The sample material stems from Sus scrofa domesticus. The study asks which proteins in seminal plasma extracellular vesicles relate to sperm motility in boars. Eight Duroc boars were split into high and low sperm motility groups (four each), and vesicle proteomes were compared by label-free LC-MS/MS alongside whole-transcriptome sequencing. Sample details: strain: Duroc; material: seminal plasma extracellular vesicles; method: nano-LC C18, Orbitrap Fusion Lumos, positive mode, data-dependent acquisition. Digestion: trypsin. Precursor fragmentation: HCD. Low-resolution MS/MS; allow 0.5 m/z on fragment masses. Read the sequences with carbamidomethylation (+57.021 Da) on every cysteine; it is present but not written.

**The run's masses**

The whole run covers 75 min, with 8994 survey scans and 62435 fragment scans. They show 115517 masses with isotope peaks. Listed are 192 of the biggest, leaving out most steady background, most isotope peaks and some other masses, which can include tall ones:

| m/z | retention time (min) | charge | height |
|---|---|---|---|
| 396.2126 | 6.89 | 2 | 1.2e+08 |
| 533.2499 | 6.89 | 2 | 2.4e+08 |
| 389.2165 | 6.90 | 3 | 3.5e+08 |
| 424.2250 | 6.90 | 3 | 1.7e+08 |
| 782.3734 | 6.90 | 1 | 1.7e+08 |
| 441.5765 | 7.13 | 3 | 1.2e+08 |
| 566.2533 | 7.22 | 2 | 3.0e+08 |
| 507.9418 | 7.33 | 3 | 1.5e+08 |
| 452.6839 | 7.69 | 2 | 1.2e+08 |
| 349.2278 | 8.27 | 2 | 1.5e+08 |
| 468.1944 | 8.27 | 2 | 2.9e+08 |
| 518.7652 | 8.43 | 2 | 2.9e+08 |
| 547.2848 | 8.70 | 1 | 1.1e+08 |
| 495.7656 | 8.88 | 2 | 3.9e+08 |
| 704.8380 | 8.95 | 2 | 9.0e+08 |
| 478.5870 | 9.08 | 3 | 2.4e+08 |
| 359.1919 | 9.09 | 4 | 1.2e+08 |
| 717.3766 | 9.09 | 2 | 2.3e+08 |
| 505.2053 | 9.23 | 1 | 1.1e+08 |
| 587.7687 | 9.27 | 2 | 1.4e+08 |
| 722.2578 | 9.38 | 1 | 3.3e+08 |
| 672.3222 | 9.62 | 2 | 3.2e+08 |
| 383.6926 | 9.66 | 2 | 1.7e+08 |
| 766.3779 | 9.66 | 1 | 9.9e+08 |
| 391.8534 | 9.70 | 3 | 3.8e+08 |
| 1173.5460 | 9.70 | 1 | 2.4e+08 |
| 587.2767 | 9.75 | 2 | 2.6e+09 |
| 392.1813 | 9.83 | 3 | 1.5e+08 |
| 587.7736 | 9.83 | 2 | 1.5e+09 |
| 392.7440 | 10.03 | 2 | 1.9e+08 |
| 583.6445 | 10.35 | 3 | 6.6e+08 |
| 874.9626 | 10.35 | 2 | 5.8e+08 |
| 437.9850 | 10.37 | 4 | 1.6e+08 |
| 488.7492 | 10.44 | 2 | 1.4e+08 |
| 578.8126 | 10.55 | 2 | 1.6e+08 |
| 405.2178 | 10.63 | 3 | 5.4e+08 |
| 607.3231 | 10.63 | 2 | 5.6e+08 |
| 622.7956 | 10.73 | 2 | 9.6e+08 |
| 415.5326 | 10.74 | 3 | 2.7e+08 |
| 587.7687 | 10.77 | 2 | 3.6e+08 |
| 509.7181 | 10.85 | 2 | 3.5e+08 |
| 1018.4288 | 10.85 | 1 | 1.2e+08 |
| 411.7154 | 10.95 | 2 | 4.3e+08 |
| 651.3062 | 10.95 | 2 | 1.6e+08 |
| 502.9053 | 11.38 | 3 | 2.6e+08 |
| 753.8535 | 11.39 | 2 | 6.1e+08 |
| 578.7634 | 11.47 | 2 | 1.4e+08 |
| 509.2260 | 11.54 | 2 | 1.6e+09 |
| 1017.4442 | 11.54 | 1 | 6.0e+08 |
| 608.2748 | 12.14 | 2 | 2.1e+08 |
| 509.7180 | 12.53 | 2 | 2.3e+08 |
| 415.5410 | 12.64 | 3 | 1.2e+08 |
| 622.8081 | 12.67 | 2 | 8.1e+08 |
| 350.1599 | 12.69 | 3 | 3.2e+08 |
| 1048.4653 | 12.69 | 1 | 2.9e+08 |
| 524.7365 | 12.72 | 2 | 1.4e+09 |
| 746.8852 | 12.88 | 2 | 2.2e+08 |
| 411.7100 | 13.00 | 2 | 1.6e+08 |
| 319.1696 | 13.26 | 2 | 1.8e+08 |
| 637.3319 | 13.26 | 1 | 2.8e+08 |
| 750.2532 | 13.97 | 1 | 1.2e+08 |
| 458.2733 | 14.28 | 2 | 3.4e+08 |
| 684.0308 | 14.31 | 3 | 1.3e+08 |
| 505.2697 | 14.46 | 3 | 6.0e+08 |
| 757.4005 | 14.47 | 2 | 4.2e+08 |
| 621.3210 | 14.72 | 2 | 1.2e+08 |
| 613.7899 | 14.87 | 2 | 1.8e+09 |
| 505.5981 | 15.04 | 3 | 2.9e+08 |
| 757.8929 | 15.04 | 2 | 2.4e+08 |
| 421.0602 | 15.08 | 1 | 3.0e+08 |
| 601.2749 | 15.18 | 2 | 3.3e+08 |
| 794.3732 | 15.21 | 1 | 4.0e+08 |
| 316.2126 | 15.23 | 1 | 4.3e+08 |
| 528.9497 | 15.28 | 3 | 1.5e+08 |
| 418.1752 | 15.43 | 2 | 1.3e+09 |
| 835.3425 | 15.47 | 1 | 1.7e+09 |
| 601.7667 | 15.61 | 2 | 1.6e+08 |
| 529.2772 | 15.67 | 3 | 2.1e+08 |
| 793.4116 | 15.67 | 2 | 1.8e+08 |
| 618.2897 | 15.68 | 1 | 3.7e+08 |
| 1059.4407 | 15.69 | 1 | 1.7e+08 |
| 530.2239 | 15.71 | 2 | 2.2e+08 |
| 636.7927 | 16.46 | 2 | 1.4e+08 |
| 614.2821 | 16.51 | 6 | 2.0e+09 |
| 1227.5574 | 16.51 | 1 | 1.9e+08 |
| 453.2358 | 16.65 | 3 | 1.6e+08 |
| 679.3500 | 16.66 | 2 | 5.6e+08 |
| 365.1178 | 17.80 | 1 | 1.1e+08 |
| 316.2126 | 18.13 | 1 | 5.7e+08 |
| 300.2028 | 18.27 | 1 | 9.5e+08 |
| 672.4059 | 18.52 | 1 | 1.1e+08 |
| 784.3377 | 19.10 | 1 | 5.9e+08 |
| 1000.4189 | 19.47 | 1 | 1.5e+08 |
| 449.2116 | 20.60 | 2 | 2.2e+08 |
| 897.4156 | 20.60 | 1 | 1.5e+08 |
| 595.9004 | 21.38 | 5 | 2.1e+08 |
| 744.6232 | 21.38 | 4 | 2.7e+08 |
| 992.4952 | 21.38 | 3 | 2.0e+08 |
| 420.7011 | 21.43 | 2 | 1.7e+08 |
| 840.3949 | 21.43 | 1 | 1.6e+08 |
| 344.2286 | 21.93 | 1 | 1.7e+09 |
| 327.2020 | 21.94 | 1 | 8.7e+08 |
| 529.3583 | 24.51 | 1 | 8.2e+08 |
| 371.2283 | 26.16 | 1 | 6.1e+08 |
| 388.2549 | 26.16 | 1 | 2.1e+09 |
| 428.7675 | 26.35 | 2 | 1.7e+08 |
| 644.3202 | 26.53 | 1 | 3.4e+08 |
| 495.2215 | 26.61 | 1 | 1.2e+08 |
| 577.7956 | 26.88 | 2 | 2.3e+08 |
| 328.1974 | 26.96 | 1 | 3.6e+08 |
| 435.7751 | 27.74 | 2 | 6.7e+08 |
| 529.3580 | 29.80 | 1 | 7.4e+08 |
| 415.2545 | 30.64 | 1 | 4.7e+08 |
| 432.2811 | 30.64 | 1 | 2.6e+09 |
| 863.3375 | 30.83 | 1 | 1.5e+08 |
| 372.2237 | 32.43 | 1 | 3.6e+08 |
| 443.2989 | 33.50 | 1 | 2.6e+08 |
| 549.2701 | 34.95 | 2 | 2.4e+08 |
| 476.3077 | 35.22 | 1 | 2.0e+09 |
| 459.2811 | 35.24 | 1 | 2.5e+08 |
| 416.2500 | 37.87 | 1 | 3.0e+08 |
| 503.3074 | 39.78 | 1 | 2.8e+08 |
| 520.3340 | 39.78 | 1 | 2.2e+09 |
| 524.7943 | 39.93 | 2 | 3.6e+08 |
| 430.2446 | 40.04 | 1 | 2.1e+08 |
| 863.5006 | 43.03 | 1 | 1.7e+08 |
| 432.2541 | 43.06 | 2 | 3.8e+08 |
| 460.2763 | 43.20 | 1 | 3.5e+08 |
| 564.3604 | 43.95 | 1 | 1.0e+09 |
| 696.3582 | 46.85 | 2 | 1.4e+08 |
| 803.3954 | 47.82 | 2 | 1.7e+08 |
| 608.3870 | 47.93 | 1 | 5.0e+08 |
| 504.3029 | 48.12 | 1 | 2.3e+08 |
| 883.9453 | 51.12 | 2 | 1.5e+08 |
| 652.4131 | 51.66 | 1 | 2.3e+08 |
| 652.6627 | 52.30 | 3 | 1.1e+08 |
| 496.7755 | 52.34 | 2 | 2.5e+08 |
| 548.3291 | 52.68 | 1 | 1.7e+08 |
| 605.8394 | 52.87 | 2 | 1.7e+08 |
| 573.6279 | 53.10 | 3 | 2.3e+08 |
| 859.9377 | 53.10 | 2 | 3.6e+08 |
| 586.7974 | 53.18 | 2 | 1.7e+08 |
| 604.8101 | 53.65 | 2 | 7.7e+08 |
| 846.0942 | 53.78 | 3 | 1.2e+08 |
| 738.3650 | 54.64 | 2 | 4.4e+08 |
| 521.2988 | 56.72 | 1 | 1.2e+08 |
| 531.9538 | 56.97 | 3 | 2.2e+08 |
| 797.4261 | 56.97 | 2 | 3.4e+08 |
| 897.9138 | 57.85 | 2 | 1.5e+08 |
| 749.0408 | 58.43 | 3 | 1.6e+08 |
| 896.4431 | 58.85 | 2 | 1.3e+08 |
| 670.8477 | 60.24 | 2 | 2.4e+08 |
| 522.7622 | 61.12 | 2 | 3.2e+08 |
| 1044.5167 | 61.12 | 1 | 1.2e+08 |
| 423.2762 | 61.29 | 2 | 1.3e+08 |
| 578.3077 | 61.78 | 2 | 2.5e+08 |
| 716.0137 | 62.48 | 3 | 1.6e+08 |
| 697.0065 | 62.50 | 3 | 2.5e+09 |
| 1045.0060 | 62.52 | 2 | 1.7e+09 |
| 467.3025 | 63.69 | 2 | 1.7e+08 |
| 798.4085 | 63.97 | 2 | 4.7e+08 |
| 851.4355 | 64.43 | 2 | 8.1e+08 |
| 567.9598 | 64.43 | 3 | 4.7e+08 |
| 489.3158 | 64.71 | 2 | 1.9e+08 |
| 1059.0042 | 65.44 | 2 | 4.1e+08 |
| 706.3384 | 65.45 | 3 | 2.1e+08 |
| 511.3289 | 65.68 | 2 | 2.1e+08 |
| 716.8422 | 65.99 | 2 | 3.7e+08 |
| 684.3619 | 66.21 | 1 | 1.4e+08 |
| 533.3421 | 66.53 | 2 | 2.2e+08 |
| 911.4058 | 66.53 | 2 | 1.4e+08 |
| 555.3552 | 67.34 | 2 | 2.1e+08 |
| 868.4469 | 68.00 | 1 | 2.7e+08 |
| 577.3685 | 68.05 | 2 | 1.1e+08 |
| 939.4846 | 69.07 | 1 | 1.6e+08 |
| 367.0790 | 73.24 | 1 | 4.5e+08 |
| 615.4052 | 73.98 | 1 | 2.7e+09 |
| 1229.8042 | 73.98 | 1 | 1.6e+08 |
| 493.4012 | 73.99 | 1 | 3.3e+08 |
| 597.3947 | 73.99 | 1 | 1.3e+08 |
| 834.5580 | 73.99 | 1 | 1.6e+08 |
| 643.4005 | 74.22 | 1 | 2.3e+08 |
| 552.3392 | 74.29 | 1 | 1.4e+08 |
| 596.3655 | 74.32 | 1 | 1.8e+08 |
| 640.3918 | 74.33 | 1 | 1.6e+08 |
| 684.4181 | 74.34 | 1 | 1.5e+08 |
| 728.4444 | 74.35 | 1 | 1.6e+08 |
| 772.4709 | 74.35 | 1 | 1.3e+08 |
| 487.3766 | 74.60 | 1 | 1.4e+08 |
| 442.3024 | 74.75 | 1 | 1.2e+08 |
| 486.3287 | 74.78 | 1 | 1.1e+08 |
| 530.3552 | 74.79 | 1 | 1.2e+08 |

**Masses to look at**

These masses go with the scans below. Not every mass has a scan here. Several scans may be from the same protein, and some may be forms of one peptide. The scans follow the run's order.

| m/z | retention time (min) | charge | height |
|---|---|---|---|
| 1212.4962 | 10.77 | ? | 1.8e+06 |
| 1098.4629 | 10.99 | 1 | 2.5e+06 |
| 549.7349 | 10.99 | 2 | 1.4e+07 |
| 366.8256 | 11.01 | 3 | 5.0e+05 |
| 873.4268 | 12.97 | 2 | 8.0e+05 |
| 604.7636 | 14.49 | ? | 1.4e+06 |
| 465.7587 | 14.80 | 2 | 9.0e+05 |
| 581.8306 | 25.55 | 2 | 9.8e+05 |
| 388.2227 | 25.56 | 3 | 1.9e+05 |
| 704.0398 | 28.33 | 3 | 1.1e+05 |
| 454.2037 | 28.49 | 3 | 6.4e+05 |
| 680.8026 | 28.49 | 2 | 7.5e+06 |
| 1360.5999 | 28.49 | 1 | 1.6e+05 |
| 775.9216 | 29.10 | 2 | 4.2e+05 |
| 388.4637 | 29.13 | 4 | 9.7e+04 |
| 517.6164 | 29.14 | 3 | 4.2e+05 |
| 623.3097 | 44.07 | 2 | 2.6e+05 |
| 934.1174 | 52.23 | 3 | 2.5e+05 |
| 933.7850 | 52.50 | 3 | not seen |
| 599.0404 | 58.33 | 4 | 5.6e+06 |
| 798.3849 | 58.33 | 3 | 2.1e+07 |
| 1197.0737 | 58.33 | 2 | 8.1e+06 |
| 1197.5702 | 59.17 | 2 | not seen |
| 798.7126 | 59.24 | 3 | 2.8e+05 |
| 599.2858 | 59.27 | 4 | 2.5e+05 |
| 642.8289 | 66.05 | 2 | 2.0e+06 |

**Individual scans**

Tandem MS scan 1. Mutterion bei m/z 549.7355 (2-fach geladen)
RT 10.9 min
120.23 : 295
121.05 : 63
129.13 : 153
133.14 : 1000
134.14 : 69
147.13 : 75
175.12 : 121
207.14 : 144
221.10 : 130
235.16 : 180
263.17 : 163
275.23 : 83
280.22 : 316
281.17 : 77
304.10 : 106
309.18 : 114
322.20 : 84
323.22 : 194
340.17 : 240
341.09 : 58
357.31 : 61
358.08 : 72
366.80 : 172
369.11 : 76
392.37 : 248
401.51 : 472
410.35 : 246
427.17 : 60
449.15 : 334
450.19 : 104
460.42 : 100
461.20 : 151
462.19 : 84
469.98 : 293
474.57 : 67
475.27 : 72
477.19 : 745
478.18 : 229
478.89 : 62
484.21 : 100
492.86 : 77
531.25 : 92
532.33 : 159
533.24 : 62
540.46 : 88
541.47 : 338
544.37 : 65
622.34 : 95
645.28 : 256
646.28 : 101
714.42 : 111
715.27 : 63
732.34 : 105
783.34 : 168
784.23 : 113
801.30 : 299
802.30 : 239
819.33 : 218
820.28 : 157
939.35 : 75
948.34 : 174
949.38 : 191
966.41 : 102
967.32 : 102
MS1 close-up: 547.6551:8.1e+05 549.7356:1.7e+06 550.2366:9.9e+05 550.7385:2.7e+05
Peaks accounted for: 120.23 = imm. F; 133.14 = y1; 175.12 = a2; 280.22 = y2; 322.20 = b3-H2O; 340.17 = b3; 366.80 = b7²⁺; 410.35 = b8²⁺; 449.15 = a4 or y8²⁺; 477.19 = b4; 478.18 = b4 M+1; 622.34 = y6; 645.28 = b6; 646.28 = b6 M+1; 732.34 = b7; 801.30 = b8-H2O; 819.33 = b8; 948.34 = b9-H2O; 966.41 = b9
Assignment: DSHHPASSFN
P(correct): 0.99
Competing matches: none

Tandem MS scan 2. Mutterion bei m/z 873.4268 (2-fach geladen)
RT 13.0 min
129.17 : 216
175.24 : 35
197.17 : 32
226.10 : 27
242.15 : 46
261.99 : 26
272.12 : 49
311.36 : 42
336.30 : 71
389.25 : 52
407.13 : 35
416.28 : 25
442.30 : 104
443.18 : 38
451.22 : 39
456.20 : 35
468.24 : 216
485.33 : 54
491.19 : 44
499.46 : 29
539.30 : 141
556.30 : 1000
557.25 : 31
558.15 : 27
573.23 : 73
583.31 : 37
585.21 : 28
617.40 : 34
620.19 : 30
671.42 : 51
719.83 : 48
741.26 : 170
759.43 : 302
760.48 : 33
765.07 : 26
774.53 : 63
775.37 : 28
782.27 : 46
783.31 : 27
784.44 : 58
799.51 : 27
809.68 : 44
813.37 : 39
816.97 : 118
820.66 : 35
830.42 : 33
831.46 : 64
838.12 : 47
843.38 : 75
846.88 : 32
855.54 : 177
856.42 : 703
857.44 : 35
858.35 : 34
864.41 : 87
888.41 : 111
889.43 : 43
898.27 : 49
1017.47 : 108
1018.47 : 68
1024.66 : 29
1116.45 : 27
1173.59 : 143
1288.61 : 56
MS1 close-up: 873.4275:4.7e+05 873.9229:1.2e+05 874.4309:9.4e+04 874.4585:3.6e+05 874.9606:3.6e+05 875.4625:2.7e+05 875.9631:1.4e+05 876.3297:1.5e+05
Peaks accounted for: 175.24 = y1; 242.15 = b2; 311.36 = b3-H2O; 416.28 = y8²⁺; 491.19 = y4; 556.30 = b5-NH3; 557.25 = b5-NH3 M+1; 573.23 = b5; 620.19 = y5; 774.53 = y7; 775.37 = y7 M+1; 813.37 = y8-H2O; 816.97 = y16²⁺; 830.42 = a8; 831.46 = y8; 864.41 = precursor-H2O²⁺; 888.41 = y9; 889.43 = y9 M+1; 1017.47 = y10; 1018.47 = y10 M+1; 1173.59 = y12; 1288.61 = y13
Assignment: LKSEDGVEGGPGETQSR
P(correct): 0.90
Competing matches: none

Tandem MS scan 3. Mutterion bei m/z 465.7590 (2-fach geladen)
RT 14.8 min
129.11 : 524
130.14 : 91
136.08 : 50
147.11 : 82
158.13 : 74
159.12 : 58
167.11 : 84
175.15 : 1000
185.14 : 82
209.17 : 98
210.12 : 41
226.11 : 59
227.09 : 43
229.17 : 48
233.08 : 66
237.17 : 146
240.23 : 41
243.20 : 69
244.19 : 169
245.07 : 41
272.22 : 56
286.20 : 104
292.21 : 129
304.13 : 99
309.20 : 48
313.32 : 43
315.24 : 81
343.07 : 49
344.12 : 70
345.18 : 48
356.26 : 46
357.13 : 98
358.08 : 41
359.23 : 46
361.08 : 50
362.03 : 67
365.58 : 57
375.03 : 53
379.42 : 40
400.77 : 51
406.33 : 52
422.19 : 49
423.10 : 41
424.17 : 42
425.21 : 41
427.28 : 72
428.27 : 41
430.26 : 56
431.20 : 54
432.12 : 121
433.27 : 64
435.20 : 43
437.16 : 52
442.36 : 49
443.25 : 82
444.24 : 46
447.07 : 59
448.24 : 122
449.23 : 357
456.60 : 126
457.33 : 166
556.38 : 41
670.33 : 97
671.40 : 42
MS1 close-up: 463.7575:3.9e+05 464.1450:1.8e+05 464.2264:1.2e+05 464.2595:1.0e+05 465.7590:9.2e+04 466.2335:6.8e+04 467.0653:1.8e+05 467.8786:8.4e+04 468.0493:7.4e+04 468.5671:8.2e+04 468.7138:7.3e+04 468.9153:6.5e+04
Peaks accounted for: 129.11 = y1-H2O; 147.11 = y1; 226.11 = y2-H2O; 233.08 = a2; 244.19 = y2; 315.24 = y3; 357.13 = b3-H2O; 443.25 = y4; 456.60 = precursor-H2O²⁺; 556.38 = y5; 670.33 = y6 or b6-NH3
Assignment: EMNIKAPK
P(correct): 0.99
Competing matches: none

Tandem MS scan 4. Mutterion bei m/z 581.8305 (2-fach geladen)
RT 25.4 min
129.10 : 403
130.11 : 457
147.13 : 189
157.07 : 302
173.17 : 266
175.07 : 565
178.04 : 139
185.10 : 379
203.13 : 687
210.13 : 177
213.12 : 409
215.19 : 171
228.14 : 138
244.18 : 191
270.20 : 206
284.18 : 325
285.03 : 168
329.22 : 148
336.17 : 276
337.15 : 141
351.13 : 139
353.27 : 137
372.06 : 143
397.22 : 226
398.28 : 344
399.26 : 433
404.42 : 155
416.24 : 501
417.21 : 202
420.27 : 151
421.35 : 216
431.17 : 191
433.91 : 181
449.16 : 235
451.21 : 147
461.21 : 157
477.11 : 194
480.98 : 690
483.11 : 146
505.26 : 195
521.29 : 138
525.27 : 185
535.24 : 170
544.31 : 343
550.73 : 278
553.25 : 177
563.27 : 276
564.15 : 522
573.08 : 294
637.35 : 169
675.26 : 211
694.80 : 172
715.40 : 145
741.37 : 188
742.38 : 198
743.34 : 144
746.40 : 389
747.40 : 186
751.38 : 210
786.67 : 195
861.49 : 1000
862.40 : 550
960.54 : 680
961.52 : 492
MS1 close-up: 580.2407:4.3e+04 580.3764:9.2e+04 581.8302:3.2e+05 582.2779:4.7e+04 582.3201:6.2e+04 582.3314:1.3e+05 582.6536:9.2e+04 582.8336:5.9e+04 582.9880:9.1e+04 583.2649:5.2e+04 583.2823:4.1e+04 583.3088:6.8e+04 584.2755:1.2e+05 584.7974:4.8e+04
Peaks accounted for: 129.10 = y1-H2O; 130.11 = y1-NH3; 147.13 = y1; 175.07 = a2; 185.10 = b2-H2O; 203.13 = b2; 228.14 = y2-H2O; 284.18 = b3-H2O; 398.28 = y4-H2O; 399.26 = b4-H2O or y4-NH3; 416.24 = y4; 417.21 = b4; 480.98 = y9²⁺; 544.31 = y5; 573.08 = precursor-H2O²⁺; 675.26 = y6; 746.40 = y7; 861.49 = y8; 862.40 = y8 M+1; 960.54 = y9; 961.52 = y9 M+1
Assignment: TTVDAMKLGVK
P(correct): 0.99
Competing matches: none

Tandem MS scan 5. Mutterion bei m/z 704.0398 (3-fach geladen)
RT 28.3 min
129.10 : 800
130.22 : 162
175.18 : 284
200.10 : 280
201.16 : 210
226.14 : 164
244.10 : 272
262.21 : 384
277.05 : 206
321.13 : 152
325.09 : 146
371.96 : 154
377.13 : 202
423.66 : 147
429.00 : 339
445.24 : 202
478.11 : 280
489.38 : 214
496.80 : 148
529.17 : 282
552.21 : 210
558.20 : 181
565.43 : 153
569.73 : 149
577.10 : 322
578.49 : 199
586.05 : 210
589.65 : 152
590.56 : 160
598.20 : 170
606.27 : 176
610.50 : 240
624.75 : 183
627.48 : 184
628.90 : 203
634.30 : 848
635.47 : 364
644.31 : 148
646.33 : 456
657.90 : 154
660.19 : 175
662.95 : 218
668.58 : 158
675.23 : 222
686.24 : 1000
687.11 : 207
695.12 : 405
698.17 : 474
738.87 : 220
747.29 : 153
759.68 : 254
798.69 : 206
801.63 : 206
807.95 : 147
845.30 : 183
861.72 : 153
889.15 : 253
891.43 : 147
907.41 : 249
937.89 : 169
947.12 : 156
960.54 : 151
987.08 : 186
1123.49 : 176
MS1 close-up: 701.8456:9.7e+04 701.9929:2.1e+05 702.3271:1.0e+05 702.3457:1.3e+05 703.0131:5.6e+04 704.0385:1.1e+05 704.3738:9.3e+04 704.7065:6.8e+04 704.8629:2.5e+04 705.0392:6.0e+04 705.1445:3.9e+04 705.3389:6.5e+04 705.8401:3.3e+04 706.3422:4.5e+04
Peaks accounted for: 175.18 = y1; 200.10 = b2; 244.10 = y2-H2O; 262.21 = y2; 377.13 = y3; 577.10 = y5; 634.30 = y6; 635.47 = y6 M+1; 646.33 = b19³⁺; 698.17 = precursor-H2O³⁺; 738.87 = b14²⁺; 747.29 = y7; 759.68 = y14²⁺; 807.95 = y15²⁺; 907.41 = y8; 1123.49 = y10
Assignment: AKPKAPPPSLTDCIGTVDSR
P(correct): 0.99
Competing matches: none

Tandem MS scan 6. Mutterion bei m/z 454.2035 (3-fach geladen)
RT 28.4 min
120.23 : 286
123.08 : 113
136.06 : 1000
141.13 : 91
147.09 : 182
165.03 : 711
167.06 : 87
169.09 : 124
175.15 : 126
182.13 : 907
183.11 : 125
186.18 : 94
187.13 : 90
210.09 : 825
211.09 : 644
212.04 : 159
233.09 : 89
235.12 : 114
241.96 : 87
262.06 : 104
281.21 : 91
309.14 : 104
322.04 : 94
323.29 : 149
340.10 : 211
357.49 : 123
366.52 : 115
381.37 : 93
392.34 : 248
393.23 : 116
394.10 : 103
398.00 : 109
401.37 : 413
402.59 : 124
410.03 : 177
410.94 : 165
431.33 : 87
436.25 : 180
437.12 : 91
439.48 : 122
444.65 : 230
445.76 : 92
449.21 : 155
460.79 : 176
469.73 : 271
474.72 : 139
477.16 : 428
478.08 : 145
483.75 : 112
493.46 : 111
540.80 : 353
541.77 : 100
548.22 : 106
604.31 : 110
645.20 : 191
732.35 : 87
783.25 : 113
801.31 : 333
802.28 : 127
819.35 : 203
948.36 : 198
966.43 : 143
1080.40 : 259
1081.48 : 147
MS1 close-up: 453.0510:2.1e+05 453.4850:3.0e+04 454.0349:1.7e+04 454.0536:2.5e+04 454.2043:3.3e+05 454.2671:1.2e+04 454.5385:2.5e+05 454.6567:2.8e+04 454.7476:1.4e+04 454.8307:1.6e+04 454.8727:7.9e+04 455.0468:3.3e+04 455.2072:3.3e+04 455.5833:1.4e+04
Against scan 1, the neutral mass is about 262.13 Da heavier. Shared peaks include that scan's b3, b4, b6, b7, b8 and b9.
Peaks accounted for: 136.06 = imm. Y; 165.03 = y1-NH3; 182.13 = y1; 281.21 = y2; 323.29 = b6²⁺; 340.10 = b3; 401.37 = b8-H2O²⁺; 449.21 = a4; 474.72 = b9-H2O²⁺; 477.16 = b4; 478.08 = b4 M+1; 483.75 = b9²⁺; 540.80 = b10²⁺; 645.20 = b6; 732.35 = b7; 801.31 = b8-H2O; 802.28 = b8-H2O M+1; 819.35 = b8; 948.36 = b9-H2O; 966.43 = b9; 1080.40 = b10; 1081.48 = b10 M+1
Assignment: DSHHPASSFNVY
P(correct): 0.99
Competing matches: none

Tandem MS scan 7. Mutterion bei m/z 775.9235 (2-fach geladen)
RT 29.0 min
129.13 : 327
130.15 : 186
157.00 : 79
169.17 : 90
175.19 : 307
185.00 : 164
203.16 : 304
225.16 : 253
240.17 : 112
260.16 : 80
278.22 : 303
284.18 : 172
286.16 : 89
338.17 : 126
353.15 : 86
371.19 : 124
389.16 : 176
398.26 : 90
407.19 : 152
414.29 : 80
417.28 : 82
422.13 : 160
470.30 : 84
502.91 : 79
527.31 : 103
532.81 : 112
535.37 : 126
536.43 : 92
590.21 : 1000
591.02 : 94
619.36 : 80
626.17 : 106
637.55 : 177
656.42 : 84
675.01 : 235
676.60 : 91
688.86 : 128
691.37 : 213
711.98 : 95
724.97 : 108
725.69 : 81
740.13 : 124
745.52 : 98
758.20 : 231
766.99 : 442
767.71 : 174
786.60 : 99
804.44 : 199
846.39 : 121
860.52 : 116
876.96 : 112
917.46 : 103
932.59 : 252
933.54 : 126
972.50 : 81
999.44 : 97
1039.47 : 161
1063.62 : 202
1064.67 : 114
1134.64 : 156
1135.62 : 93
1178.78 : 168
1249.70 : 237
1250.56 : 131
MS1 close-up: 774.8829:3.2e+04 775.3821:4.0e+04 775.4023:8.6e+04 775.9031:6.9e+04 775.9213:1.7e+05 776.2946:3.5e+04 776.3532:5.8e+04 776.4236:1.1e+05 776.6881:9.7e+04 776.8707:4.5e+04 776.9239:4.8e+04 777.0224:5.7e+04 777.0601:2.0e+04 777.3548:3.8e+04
Relative to scan 4, the neutral mass is about 388.19 Da heavier. Shared peaks include scan 4's b2 and b4. Shifted by that mass: that scan's y1 to 535.37 (y4 here), y4 to 804.44 (y7 here), y5 to 932.59 (y8 here), y6 to 1063.62 (y9 here), y7 to 1134.64 (y10 here).
Peaks accounted for: 129.13 = y1-H2O; 175.19 = a2; 203.16 = b2; 260.16 = y2-H2O; 278.22 = y2; 284.18 = b3-H2O; 389.16 = y3-H2O or a4; 407.19 = y3; 417.28 = b4; 470.30 = b5-H2O; 535.37 = y4; 619.36 = b6; 637.55 = b12²⁺; 675.01 = y12²⁺; 691.37 = y6; 725.69 = y13²⁺; 766.99 = precursor-H2O²⁺; 804.44 = y7; 860.52 = b8; 917.46 = b9; 932.59 = y8; 933.54 = y8 M+1; 1063.62 = y9; 1064.67 = y9 M+1; 1134.64 = y10; 1135.62 = y10 M+1; 1249.70 = y11; 1250.56 = y11 M+1
Assignment: TTVDAMKLGVKEMK
P(correct): 0.99
Competing matches: none

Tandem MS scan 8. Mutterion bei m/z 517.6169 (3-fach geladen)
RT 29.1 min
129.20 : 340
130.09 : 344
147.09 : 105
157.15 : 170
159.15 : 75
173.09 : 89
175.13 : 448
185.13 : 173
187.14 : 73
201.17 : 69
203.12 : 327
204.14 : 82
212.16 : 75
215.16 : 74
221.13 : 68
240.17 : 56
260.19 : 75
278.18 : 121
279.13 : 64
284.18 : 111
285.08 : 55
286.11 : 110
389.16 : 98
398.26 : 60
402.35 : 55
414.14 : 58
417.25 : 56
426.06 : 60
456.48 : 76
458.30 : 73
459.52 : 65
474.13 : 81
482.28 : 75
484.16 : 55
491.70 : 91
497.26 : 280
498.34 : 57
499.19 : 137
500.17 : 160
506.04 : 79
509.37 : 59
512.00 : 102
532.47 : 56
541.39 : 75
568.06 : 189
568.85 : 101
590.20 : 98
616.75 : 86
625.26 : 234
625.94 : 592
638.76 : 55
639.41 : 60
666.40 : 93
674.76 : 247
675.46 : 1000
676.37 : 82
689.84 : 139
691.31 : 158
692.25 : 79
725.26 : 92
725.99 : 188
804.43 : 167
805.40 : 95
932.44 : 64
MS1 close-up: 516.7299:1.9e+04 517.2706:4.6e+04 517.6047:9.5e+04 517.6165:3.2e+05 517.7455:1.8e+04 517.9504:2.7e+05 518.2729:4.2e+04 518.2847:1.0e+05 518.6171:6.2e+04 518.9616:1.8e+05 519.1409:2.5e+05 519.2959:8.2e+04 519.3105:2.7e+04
The same neutral mass as scan 7, in a different charge state and at about the same time. Shared peaks include that scan's b2, b4, y2, y6, y7, y8, y12²⁺ and y13²⁺.
Peaks accounted for: 129.20 = y1-H2O; 130.09 = y1-NH3; 147.09 = y1; 175.13 = a2; 185.13 = b2-H2O; 203.12 = b2; 260.19 = y2-H2O; 278.18 = y2; 284.18 = b3-H2O; 389.16 = y3-H2O or a4; 417.25 = b4; 532.47 = y9²⁺; 568.06 = y10²⁺; 625.26 = y11²⁺; 674.76 = y12²⁺; 691.31 = y6; 692.25 = y6 M+1; 725.26 = y13²⁺; 804.43 = y7; 805.40 = y7 M+1; 932.44 = y8
Assignment: TTVDAMKLGVKEMK
P(correct): 0.99
Competing matches: none

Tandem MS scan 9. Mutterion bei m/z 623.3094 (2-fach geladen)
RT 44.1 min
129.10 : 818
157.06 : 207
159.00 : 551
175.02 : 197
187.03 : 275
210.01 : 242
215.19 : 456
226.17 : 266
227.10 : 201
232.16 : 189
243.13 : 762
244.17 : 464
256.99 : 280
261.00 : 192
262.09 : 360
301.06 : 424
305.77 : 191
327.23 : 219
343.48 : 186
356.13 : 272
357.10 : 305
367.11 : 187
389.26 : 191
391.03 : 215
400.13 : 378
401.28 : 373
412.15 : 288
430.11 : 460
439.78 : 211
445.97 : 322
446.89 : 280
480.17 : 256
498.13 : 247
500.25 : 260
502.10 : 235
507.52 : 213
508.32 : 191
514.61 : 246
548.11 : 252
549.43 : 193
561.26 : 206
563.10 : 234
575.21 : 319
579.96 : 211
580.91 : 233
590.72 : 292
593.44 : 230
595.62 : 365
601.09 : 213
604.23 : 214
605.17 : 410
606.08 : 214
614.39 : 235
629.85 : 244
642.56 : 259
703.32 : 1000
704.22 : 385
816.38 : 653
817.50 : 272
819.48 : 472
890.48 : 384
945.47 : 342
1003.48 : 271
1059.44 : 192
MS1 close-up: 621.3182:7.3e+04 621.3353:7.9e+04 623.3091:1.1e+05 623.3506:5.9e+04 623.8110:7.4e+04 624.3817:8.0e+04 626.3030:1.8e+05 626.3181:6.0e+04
Peaks accounted for: 157.06 = y1-H2O; 159.00 = a2; 175.02 = y1; 187.03 = b2; 262.09 = y2; 301.06 = b3; 412.15 = b4-H2O; 430.11 = b4; 575.21 = y5; 614.39 = precursor-H2O²⁺; 703.32 = y6; 704.22 = y6 M+1; 816.38 = y7; 817.50 = y7 M+1; 945.47 = y8; 1059.44 = y9
Assignment: DANEIQEALSR
P(correct): 0.99
Competing matches: none

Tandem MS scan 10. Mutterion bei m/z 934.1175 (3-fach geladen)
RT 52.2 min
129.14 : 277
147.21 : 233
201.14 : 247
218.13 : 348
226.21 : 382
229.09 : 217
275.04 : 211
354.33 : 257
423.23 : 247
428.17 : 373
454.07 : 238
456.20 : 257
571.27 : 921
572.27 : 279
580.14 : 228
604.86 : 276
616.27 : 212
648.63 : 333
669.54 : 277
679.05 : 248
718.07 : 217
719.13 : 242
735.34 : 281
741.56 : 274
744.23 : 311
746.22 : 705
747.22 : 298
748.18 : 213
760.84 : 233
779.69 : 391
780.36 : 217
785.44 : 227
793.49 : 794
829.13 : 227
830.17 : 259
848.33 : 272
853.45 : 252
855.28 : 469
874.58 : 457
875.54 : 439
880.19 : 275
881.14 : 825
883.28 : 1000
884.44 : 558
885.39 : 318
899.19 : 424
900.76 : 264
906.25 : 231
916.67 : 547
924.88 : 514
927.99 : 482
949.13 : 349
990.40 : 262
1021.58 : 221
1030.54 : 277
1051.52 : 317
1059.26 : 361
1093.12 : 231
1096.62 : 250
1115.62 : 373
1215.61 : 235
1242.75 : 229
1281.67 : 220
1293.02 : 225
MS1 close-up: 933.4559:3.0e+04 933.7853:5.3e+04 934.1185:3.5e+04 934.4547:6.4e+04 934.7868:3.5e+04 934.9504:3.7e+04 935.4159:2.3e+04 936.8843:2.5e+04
Peaks accounted for: 201.14 = y2-NH3; 218.13 = y2; 456.20 = y5-H2O; 571.27 = y6; 572.27 = y6 M+1; 735.34 = b13-H2O²⁺; 744.23 = b13²⁺ or b19³⁺; 746.22 = b6; 747.22 = b6 M+1; 883.28 = b7; 884.44 = b7 M+1; 927.99 = precursor-H2O³⁺; 949.13 = b16²⁺; 1021.58 = b17-H2O²⁺; 1030.54 = b17²⁺; 1051.52 = y10; 1059.26 = b18²⁺; 1096.62 = y20²⁺; 1115.62 = b19²⁺
Assignment: YSRDSHHPASSFN(deam)VYFYGIPQGAKA
P(correct): 0.40
Competing matches: YSRDSHHPASSFNVYFYGIPQGAKA at M+1, 0.05

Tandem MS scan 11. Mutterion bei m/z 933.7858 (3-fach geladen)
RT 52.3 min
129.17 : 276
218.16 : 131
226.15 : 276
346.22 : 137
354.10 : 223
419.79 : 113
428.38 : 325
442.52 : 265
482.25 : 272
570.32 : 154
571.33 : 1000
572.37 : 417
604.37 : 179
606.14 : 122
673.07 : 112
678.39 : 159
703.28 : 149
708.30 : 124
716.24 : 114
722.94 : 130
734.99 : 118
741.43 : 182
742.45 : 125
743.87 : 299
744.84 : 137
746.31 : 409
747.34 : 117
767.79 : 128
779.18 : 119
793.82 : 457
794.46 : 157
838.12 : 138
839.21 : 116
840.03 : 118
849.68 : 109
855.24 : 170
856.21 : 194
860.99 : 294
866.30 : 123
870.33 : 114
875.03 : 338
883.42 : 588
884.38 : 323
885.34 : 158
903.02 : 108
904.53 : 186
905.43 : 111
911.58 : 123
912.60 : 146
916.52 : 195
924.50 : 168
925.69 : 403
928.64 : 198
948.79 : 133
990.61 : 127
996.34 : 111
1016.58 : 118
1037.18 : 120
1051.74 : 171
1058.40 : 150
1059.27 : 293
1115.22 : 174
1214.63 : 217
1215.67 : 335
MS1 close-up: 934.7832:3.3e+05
Peaks accounted for: 218.16 = y2; 346.22 = y4; 571.33 = y6; 572.37 = y6 M+1; 734.99 = b13-H2O²⁺; 741.43 = y8; 743.87 = b13²⁺ or b19³⁺; 746.31 = b6; 747.34 = b6 M+1; 793.82 = b14²⁺; 875.03 = b15²⁺ or y16²⁺; 883.42 = b7; 884.38 = b7 M+1; 904.53 = y9; 905.43 = y9 M+1; 1058.40 = b18²⁺; 1115.22 = b19²⁺; 1214.63 = y11
Assignment: YSRDSHHPASSFNVYFYGIPQGAKA
P(correct): 0.99
Competing matches: none

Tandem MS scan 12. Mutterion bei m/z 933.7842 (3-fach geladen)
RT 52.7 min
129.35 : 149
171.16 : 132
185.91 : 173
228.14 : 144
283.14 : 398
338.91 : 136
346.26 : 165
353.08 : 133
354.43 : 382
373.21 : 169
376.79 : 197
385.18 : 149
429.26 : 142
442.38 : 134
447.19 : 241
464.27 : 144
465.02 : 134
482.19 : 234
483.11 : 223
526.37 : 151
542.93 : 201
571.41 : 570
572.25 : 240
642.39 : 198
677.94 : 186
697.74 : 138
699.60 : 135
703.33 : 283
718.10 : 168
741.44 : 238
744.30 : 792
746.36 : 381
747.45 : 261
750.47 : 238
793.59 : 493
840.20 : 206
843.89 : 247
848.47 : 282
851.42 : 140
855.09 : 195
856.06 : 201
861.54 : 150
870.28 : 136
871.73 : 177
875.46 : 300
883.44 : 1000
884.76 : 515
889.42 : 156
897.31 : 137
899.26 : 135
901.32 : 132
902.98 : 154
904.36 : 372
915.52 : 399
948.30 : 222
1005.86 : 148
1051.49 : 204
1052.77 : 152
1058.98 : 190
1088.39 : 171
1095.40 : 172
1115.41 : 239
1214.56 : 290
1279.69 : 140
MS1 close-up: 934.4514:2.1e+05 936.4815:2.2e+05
Same precursor as scan 11 and at about the same time. The peaks in common include scan 11's b6, b7, b14²⁺, b19²⁺, y4, y6, y8 and y11.
Peaks accounted for: 346.26 = y4; 442.38 = b7²⁺; 526.37 = b9²⁺ or y10²⁺; 571.41 = y6; 572.25 = y6 M+1; 677.94 = b12-H2O²⁺; 741.44 = y8; 744.30 = b13²⁺; 746.36 = b6; 793.59 = b14²⁺; 861.54 = b23³⁺; 883.44 = b7; 904.36 = y9 or b24³⁺; 948.30 = b16²⁺; 1051.49 = y10 or b9; 1115.41 = b19²⁺; 1214.56 = y11
Assignment: YSRDSHHPASSFNVYFYGIPQGAKA
P(correct): 0.90
Competing matches: none

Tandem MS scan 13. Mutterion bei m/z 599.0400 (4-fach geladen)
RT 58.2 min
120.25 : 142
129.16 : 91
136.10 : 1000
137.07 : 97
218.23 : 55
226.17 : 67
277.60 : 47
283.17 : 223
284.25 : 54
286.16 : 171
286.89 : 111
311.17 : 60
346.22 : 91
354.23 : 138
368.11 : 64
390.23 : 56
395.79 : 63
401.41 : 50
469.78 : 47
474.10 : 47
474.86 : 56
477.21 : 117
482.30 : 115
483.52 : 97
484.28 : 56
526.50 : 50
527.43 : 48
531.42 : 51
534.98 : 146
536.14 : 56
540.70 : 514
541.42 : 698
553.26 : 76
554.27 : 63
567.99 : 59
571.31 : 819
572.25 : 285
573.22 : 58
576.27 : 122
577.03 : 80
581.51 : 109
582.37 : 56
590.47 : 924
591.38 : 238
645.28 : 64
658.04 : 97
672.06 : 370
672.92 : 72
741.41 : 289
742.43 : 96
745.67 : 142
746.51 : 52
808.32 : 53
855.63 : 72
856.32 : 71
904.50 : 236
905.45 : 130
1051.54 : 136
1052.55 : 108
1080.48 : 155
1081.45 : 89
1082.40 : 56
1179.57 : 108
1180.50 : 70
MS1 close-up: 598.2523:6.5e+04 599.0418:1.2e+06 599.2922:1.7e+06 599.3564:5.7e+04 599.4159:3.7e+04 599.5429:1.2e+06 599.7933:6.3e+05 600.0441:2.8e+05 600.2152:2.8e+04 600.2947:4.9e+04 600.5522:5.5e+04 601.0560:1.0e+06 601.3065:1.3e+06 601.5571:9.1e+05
Against scan 12, this peptide measures about 406.20 Da lighter. Shared peaks include that scan's y4, y6 and y8. Shifted by that mass, divided by the ion's charge: that scan's b7 to 477.21 (b4 here), b13²⁺ to 540.70 (b10²⁺ here), b14²⁺ to 590.47 (b11²⁺ here), b16²⁺ to 745.67 (b13²⁺ here).
Peaks accounted for: 120.25 = imm. F; 136.10 = imm. Y; 218.23 = y2; 286.16 = y6²⁺; 346.22 = y4; 477.21 = b4; 526.50 = y10²⁺; 540.70 = b10²⁺; 553.26 = y6-H2O; 571.31 = y6; 572.25 = y6 M+1; 581.51 = b11-H2O²⁺; 590.47 = b11²⁺; 645.28 = b6; 672.06 = b12²⁺; 741.41 = y8; 742.43 = y8 M+1; 745.67 = b13²⁺; 855.63 = b15²⁺; 904.50 = y9; 905.45 = y9 M+1; 1051.54 = y10; 1052.55 = y10 M+1; 1080.48 = b10; 1081.45 = b10 M+1; 1179.57 = b11; 1180.50 = b11 M+1
Assignment: DSHHPASSFNVYFYGIPQGAKA
P(correct): 0.99
Competing matches: none

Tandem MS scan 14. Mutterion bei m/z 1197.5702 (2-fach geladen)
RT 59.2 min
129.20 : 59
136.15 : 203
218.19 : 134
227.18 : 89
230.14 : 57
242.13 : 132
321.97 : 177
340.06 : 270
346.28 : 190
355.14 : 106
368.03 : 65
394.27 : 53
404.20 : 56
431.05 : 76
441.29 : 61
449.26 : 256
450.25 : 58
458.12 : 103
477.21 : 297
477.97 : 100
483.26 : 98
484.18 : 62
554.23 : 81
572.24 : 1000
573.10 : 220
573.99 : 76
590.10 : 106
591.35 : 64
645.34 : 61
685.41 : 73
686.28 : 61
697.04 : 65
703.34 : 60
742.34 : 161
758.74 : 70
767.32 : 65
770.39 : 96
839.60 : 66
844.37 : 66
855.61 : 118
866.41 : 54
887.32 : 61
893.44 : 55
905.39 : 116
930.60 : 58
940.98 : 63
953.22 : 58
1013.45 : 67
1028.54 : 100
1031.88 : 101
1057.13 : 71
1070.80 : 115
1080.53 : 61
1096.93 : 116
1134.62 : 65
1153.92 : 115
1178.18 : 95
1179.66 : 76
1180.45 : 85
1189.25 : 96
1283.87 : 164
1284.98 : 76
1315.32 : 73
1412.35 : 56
Compared with scan 13, the neutral mass is about 0.99 Da heavier. The peaks in common include scan 13's b4, b6, b10, b11, b15²⁺, y2 and y4.
Peaks accounted for: 136.15 = imm. Y; 218.19 = y2; 321.97 = b3-H2O; 340.06 = b3; 346.28 = y4; 449.26 = a4; 458.12 = y5-NH3; 477.21 = b4; 554.23 = y6-H2O; 572.24 = y6; 573.10 = y6 M+1; 645.34 = b6; 685.41 = y7; 742.34 = y8; 855.61 = b15²⁺; 866.41 = y16-H2O²⁺; 887.32 = y9-H2O; 905.39 = y9; 1080.53 = b10; 1096.93 = y20²⁺; 1179.66 = b11
Assignment: DSHHPASSFNVYFYGIPQ(deam)GAKA
P(correct): 0.98
Competing matches: none

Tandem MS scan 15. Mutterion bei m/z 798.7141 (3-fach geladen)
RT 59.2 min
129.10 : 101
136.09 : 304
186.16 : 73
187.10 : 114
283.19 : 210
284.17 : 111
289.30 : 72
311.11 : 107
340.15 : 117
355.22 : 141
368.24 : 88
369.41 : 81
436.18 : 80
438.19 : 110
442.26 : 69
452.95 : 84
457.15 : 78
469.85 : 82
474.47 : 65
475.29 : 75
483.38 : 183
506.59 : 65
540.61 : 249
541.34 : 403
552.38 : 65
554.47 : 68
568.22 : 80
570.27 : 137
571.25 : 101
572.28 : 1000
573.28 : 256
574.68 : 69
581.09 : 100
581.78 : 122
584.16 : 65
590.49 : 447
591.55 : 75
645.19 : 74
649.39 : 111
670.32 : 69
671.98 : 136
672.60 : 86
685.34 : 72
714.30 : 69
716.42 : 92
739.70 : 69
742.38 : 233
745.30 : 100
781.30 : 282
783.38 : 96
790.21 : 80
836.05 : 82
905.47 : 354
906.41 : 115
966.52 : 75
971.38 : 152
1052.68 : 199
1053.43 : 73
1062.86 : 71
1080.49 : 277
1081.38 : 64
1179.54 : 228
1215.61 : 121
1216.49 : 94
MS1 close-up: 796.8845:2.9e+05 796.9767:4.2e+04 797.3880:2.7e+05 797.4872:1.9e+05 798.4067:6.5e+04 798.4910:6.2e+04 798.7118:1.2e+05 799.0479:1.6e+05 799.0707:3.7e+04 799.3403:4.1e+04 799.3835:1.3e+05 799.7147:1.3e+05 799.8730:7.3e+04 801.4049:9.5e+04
Same neutral mass as scan 14, in a different charge state and at about the same time. Recurring here: scan 14's b3, b6, b10, b11, y6, y7, y8 and y9.
Peaks accounted for: 136.09 = imm. Y; 289.30 = y3; 340.15 = b3; 475.29 = y5; 572.28 = y6; 573.28 = y6 M+1; 590.49 = b11²⁺; 645.19 = b6; 671.98 = b12²⁺; 685.34 = y7; 714.30 = b7-H2O; 742.38 = y8; 745.30 = b13²⁺; 905.47 = y9; 906.41 = y9 M+1; 966.52 = b9; 1052.68 = y10; 1053.43 = b19²⁺; 1080.49 = b10; 1081.38 = b10 M+1; 1179.54 = b11; 1215.61 = y11; 1216.49 = y11 M+1
Assignment: DSHHPASSFNVYFYGIPQ(deam)GAKA
P(correct): 0.95
Competing matches: none

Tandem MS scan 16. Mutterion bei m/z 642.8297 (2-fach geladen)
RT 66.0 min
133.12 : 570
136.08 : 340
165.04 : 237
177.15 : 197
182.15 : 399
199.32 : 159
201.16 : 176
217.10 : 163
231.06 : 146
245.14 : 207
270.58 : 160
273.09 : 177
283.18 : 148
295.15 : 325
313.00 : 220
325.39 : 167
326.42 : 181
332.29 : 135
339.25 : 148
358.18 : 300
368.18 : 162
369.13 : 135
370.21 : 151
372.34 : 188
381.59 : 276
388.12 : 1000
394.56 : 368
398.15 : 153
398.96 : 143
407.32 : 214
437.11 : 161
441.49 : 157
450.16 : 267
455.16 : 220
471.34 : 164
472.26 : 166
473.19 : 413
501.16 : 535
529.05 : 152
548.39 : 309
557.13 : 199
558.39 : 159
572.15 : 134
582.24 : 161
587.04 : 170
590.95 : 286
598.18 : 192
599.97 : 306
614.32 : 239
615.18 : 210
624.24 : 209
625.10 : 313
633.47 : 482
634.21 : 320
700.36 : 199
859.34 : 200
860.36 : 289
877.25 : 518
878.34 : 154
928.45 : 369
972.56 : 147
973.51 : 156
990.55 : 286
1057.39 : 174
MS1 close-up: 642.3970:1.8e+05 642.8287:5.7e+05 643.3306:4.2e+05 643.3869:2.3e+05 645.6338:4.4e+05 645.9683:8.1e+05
Peaks accounted for: no ion series assigned
Assignment: no reliable match

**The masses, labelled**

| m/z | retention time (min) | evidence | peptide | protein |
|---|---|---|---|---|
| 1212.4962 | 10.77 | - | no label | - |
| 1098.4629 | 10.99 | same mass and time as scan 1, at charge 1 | DSHHPASSFN | a variant or close relative of SPMI |
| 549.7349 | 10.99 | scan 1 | DSHHPASSFN | a variant or close relative of SPMI |
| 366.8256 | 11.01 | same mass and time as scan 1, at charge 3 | DSHHPASSFN | a variant or close relative of SPMI |
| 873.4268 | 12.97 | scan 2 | LKSEDGVEGGPGETQSR | AHNAK |
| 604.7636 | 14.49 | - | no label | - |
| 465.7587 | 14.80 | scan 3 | EMNIKAPK | AHNAK |
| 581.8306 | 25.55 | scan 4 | TTVDAMKLGVK | Charged multivesicular body protein 5 (A0A8D1GAX4) |
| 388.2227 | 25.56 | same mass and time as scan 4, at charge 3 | TTVDAMKLGVK | Charged multivesicular body protein 5 (A0A8D1GAX4) |
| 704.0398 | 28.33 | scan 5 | AKPKAPPPSLTDCIGTVDSR | Charged multivesicular body protein 5 (A0A8D1GAX4) |
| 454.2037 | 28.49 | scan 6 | DSHHPASSFNVY | a variant or close relative of SPMI |
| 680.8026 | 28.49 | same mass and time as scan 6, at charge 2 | DSHHPASSFNVY | a variant or close relative of SPMI |
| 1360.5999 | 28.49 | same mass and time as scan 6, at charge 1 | DSHHPASSFNVY | a variant or close relative of SPMI |
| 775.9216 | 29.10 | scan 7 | TTVDAMKLGVKEMK | Charged multivesicular body protein 5 (A0A8D1GAX4) |
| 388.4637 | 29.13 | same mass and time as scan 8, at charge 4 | TTVDAMKLGVKEMK | Charged multivesicular body protein 5 (A0A8D1GAX4) |
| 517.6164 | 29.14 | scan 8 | TTVDAMKLGVKEMK | Charged multivesicular body protein 5 (A0A8D1GAX4) |
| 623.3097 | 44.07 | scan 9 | DANEIQEALSR | Charged multivesicular body protein 5 (A0A8D1GAX4) |
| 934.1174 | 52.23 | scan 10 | YSRDSHHPASSFN(deam)VYFYGIPQGAKA (only a guess) | a variant or close relative of SPMI, if the peptide is right |
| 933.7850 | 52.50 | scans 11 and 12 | YSRDSHHPASSFNVYFYGIPQGAKA | a variant or close relative of SPMI |
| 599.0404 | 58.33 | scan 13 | DSHHPASSFNVYFYGIPQGAKA | a variant or close relative of SPMI |
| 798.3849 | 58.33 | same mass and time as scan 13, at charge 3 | DSHHPASSFNVYFYGIPQGAKA | a variant or close relative of SPMI |
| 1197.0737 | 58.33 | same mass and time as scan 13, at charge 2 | DSHHPASSFNVYFYGIPQGAKA | a variant or close relative of SPMI |
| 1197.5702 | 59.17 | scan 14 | DSHHPASSFNVYFYGIPQ(deam)GAKA | a variant or close relative of SPMI |
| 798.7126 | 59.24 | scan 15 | DSHHPASSFNVYFYGIPQ(deam)GAKA | a variant or close relative of SPMI |
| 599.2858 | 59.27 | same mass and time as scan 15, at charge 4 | DSHHPASSFNVYFYGIPQ(deam)GAKA | a variant or close relative of SPMI |
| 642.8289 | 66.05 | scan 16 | no label | - |

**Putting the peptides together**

- Scans 1, 6, 11, 12, 13, 14 and 15: 4 peptides of Seminal plasma sperm motility inhibitor (SPMI, Q28920) or of its close relatives. Scan 10 may belong here too.
- Scans 2 and 3: 2 peptides of AHNAK nucleoprotein (AHNAK, A0ABB5UP96). These scans cover residues 134-150 and 809-816 of its 6127 residues.
- Scans 4, 5, 7, 8 and 9: 4 peptides of Charged multivesicular body protein 5 (A0A8D1GAX4). These scans cover residues 274-293, 370-383 and 407-417 of its 485 residues.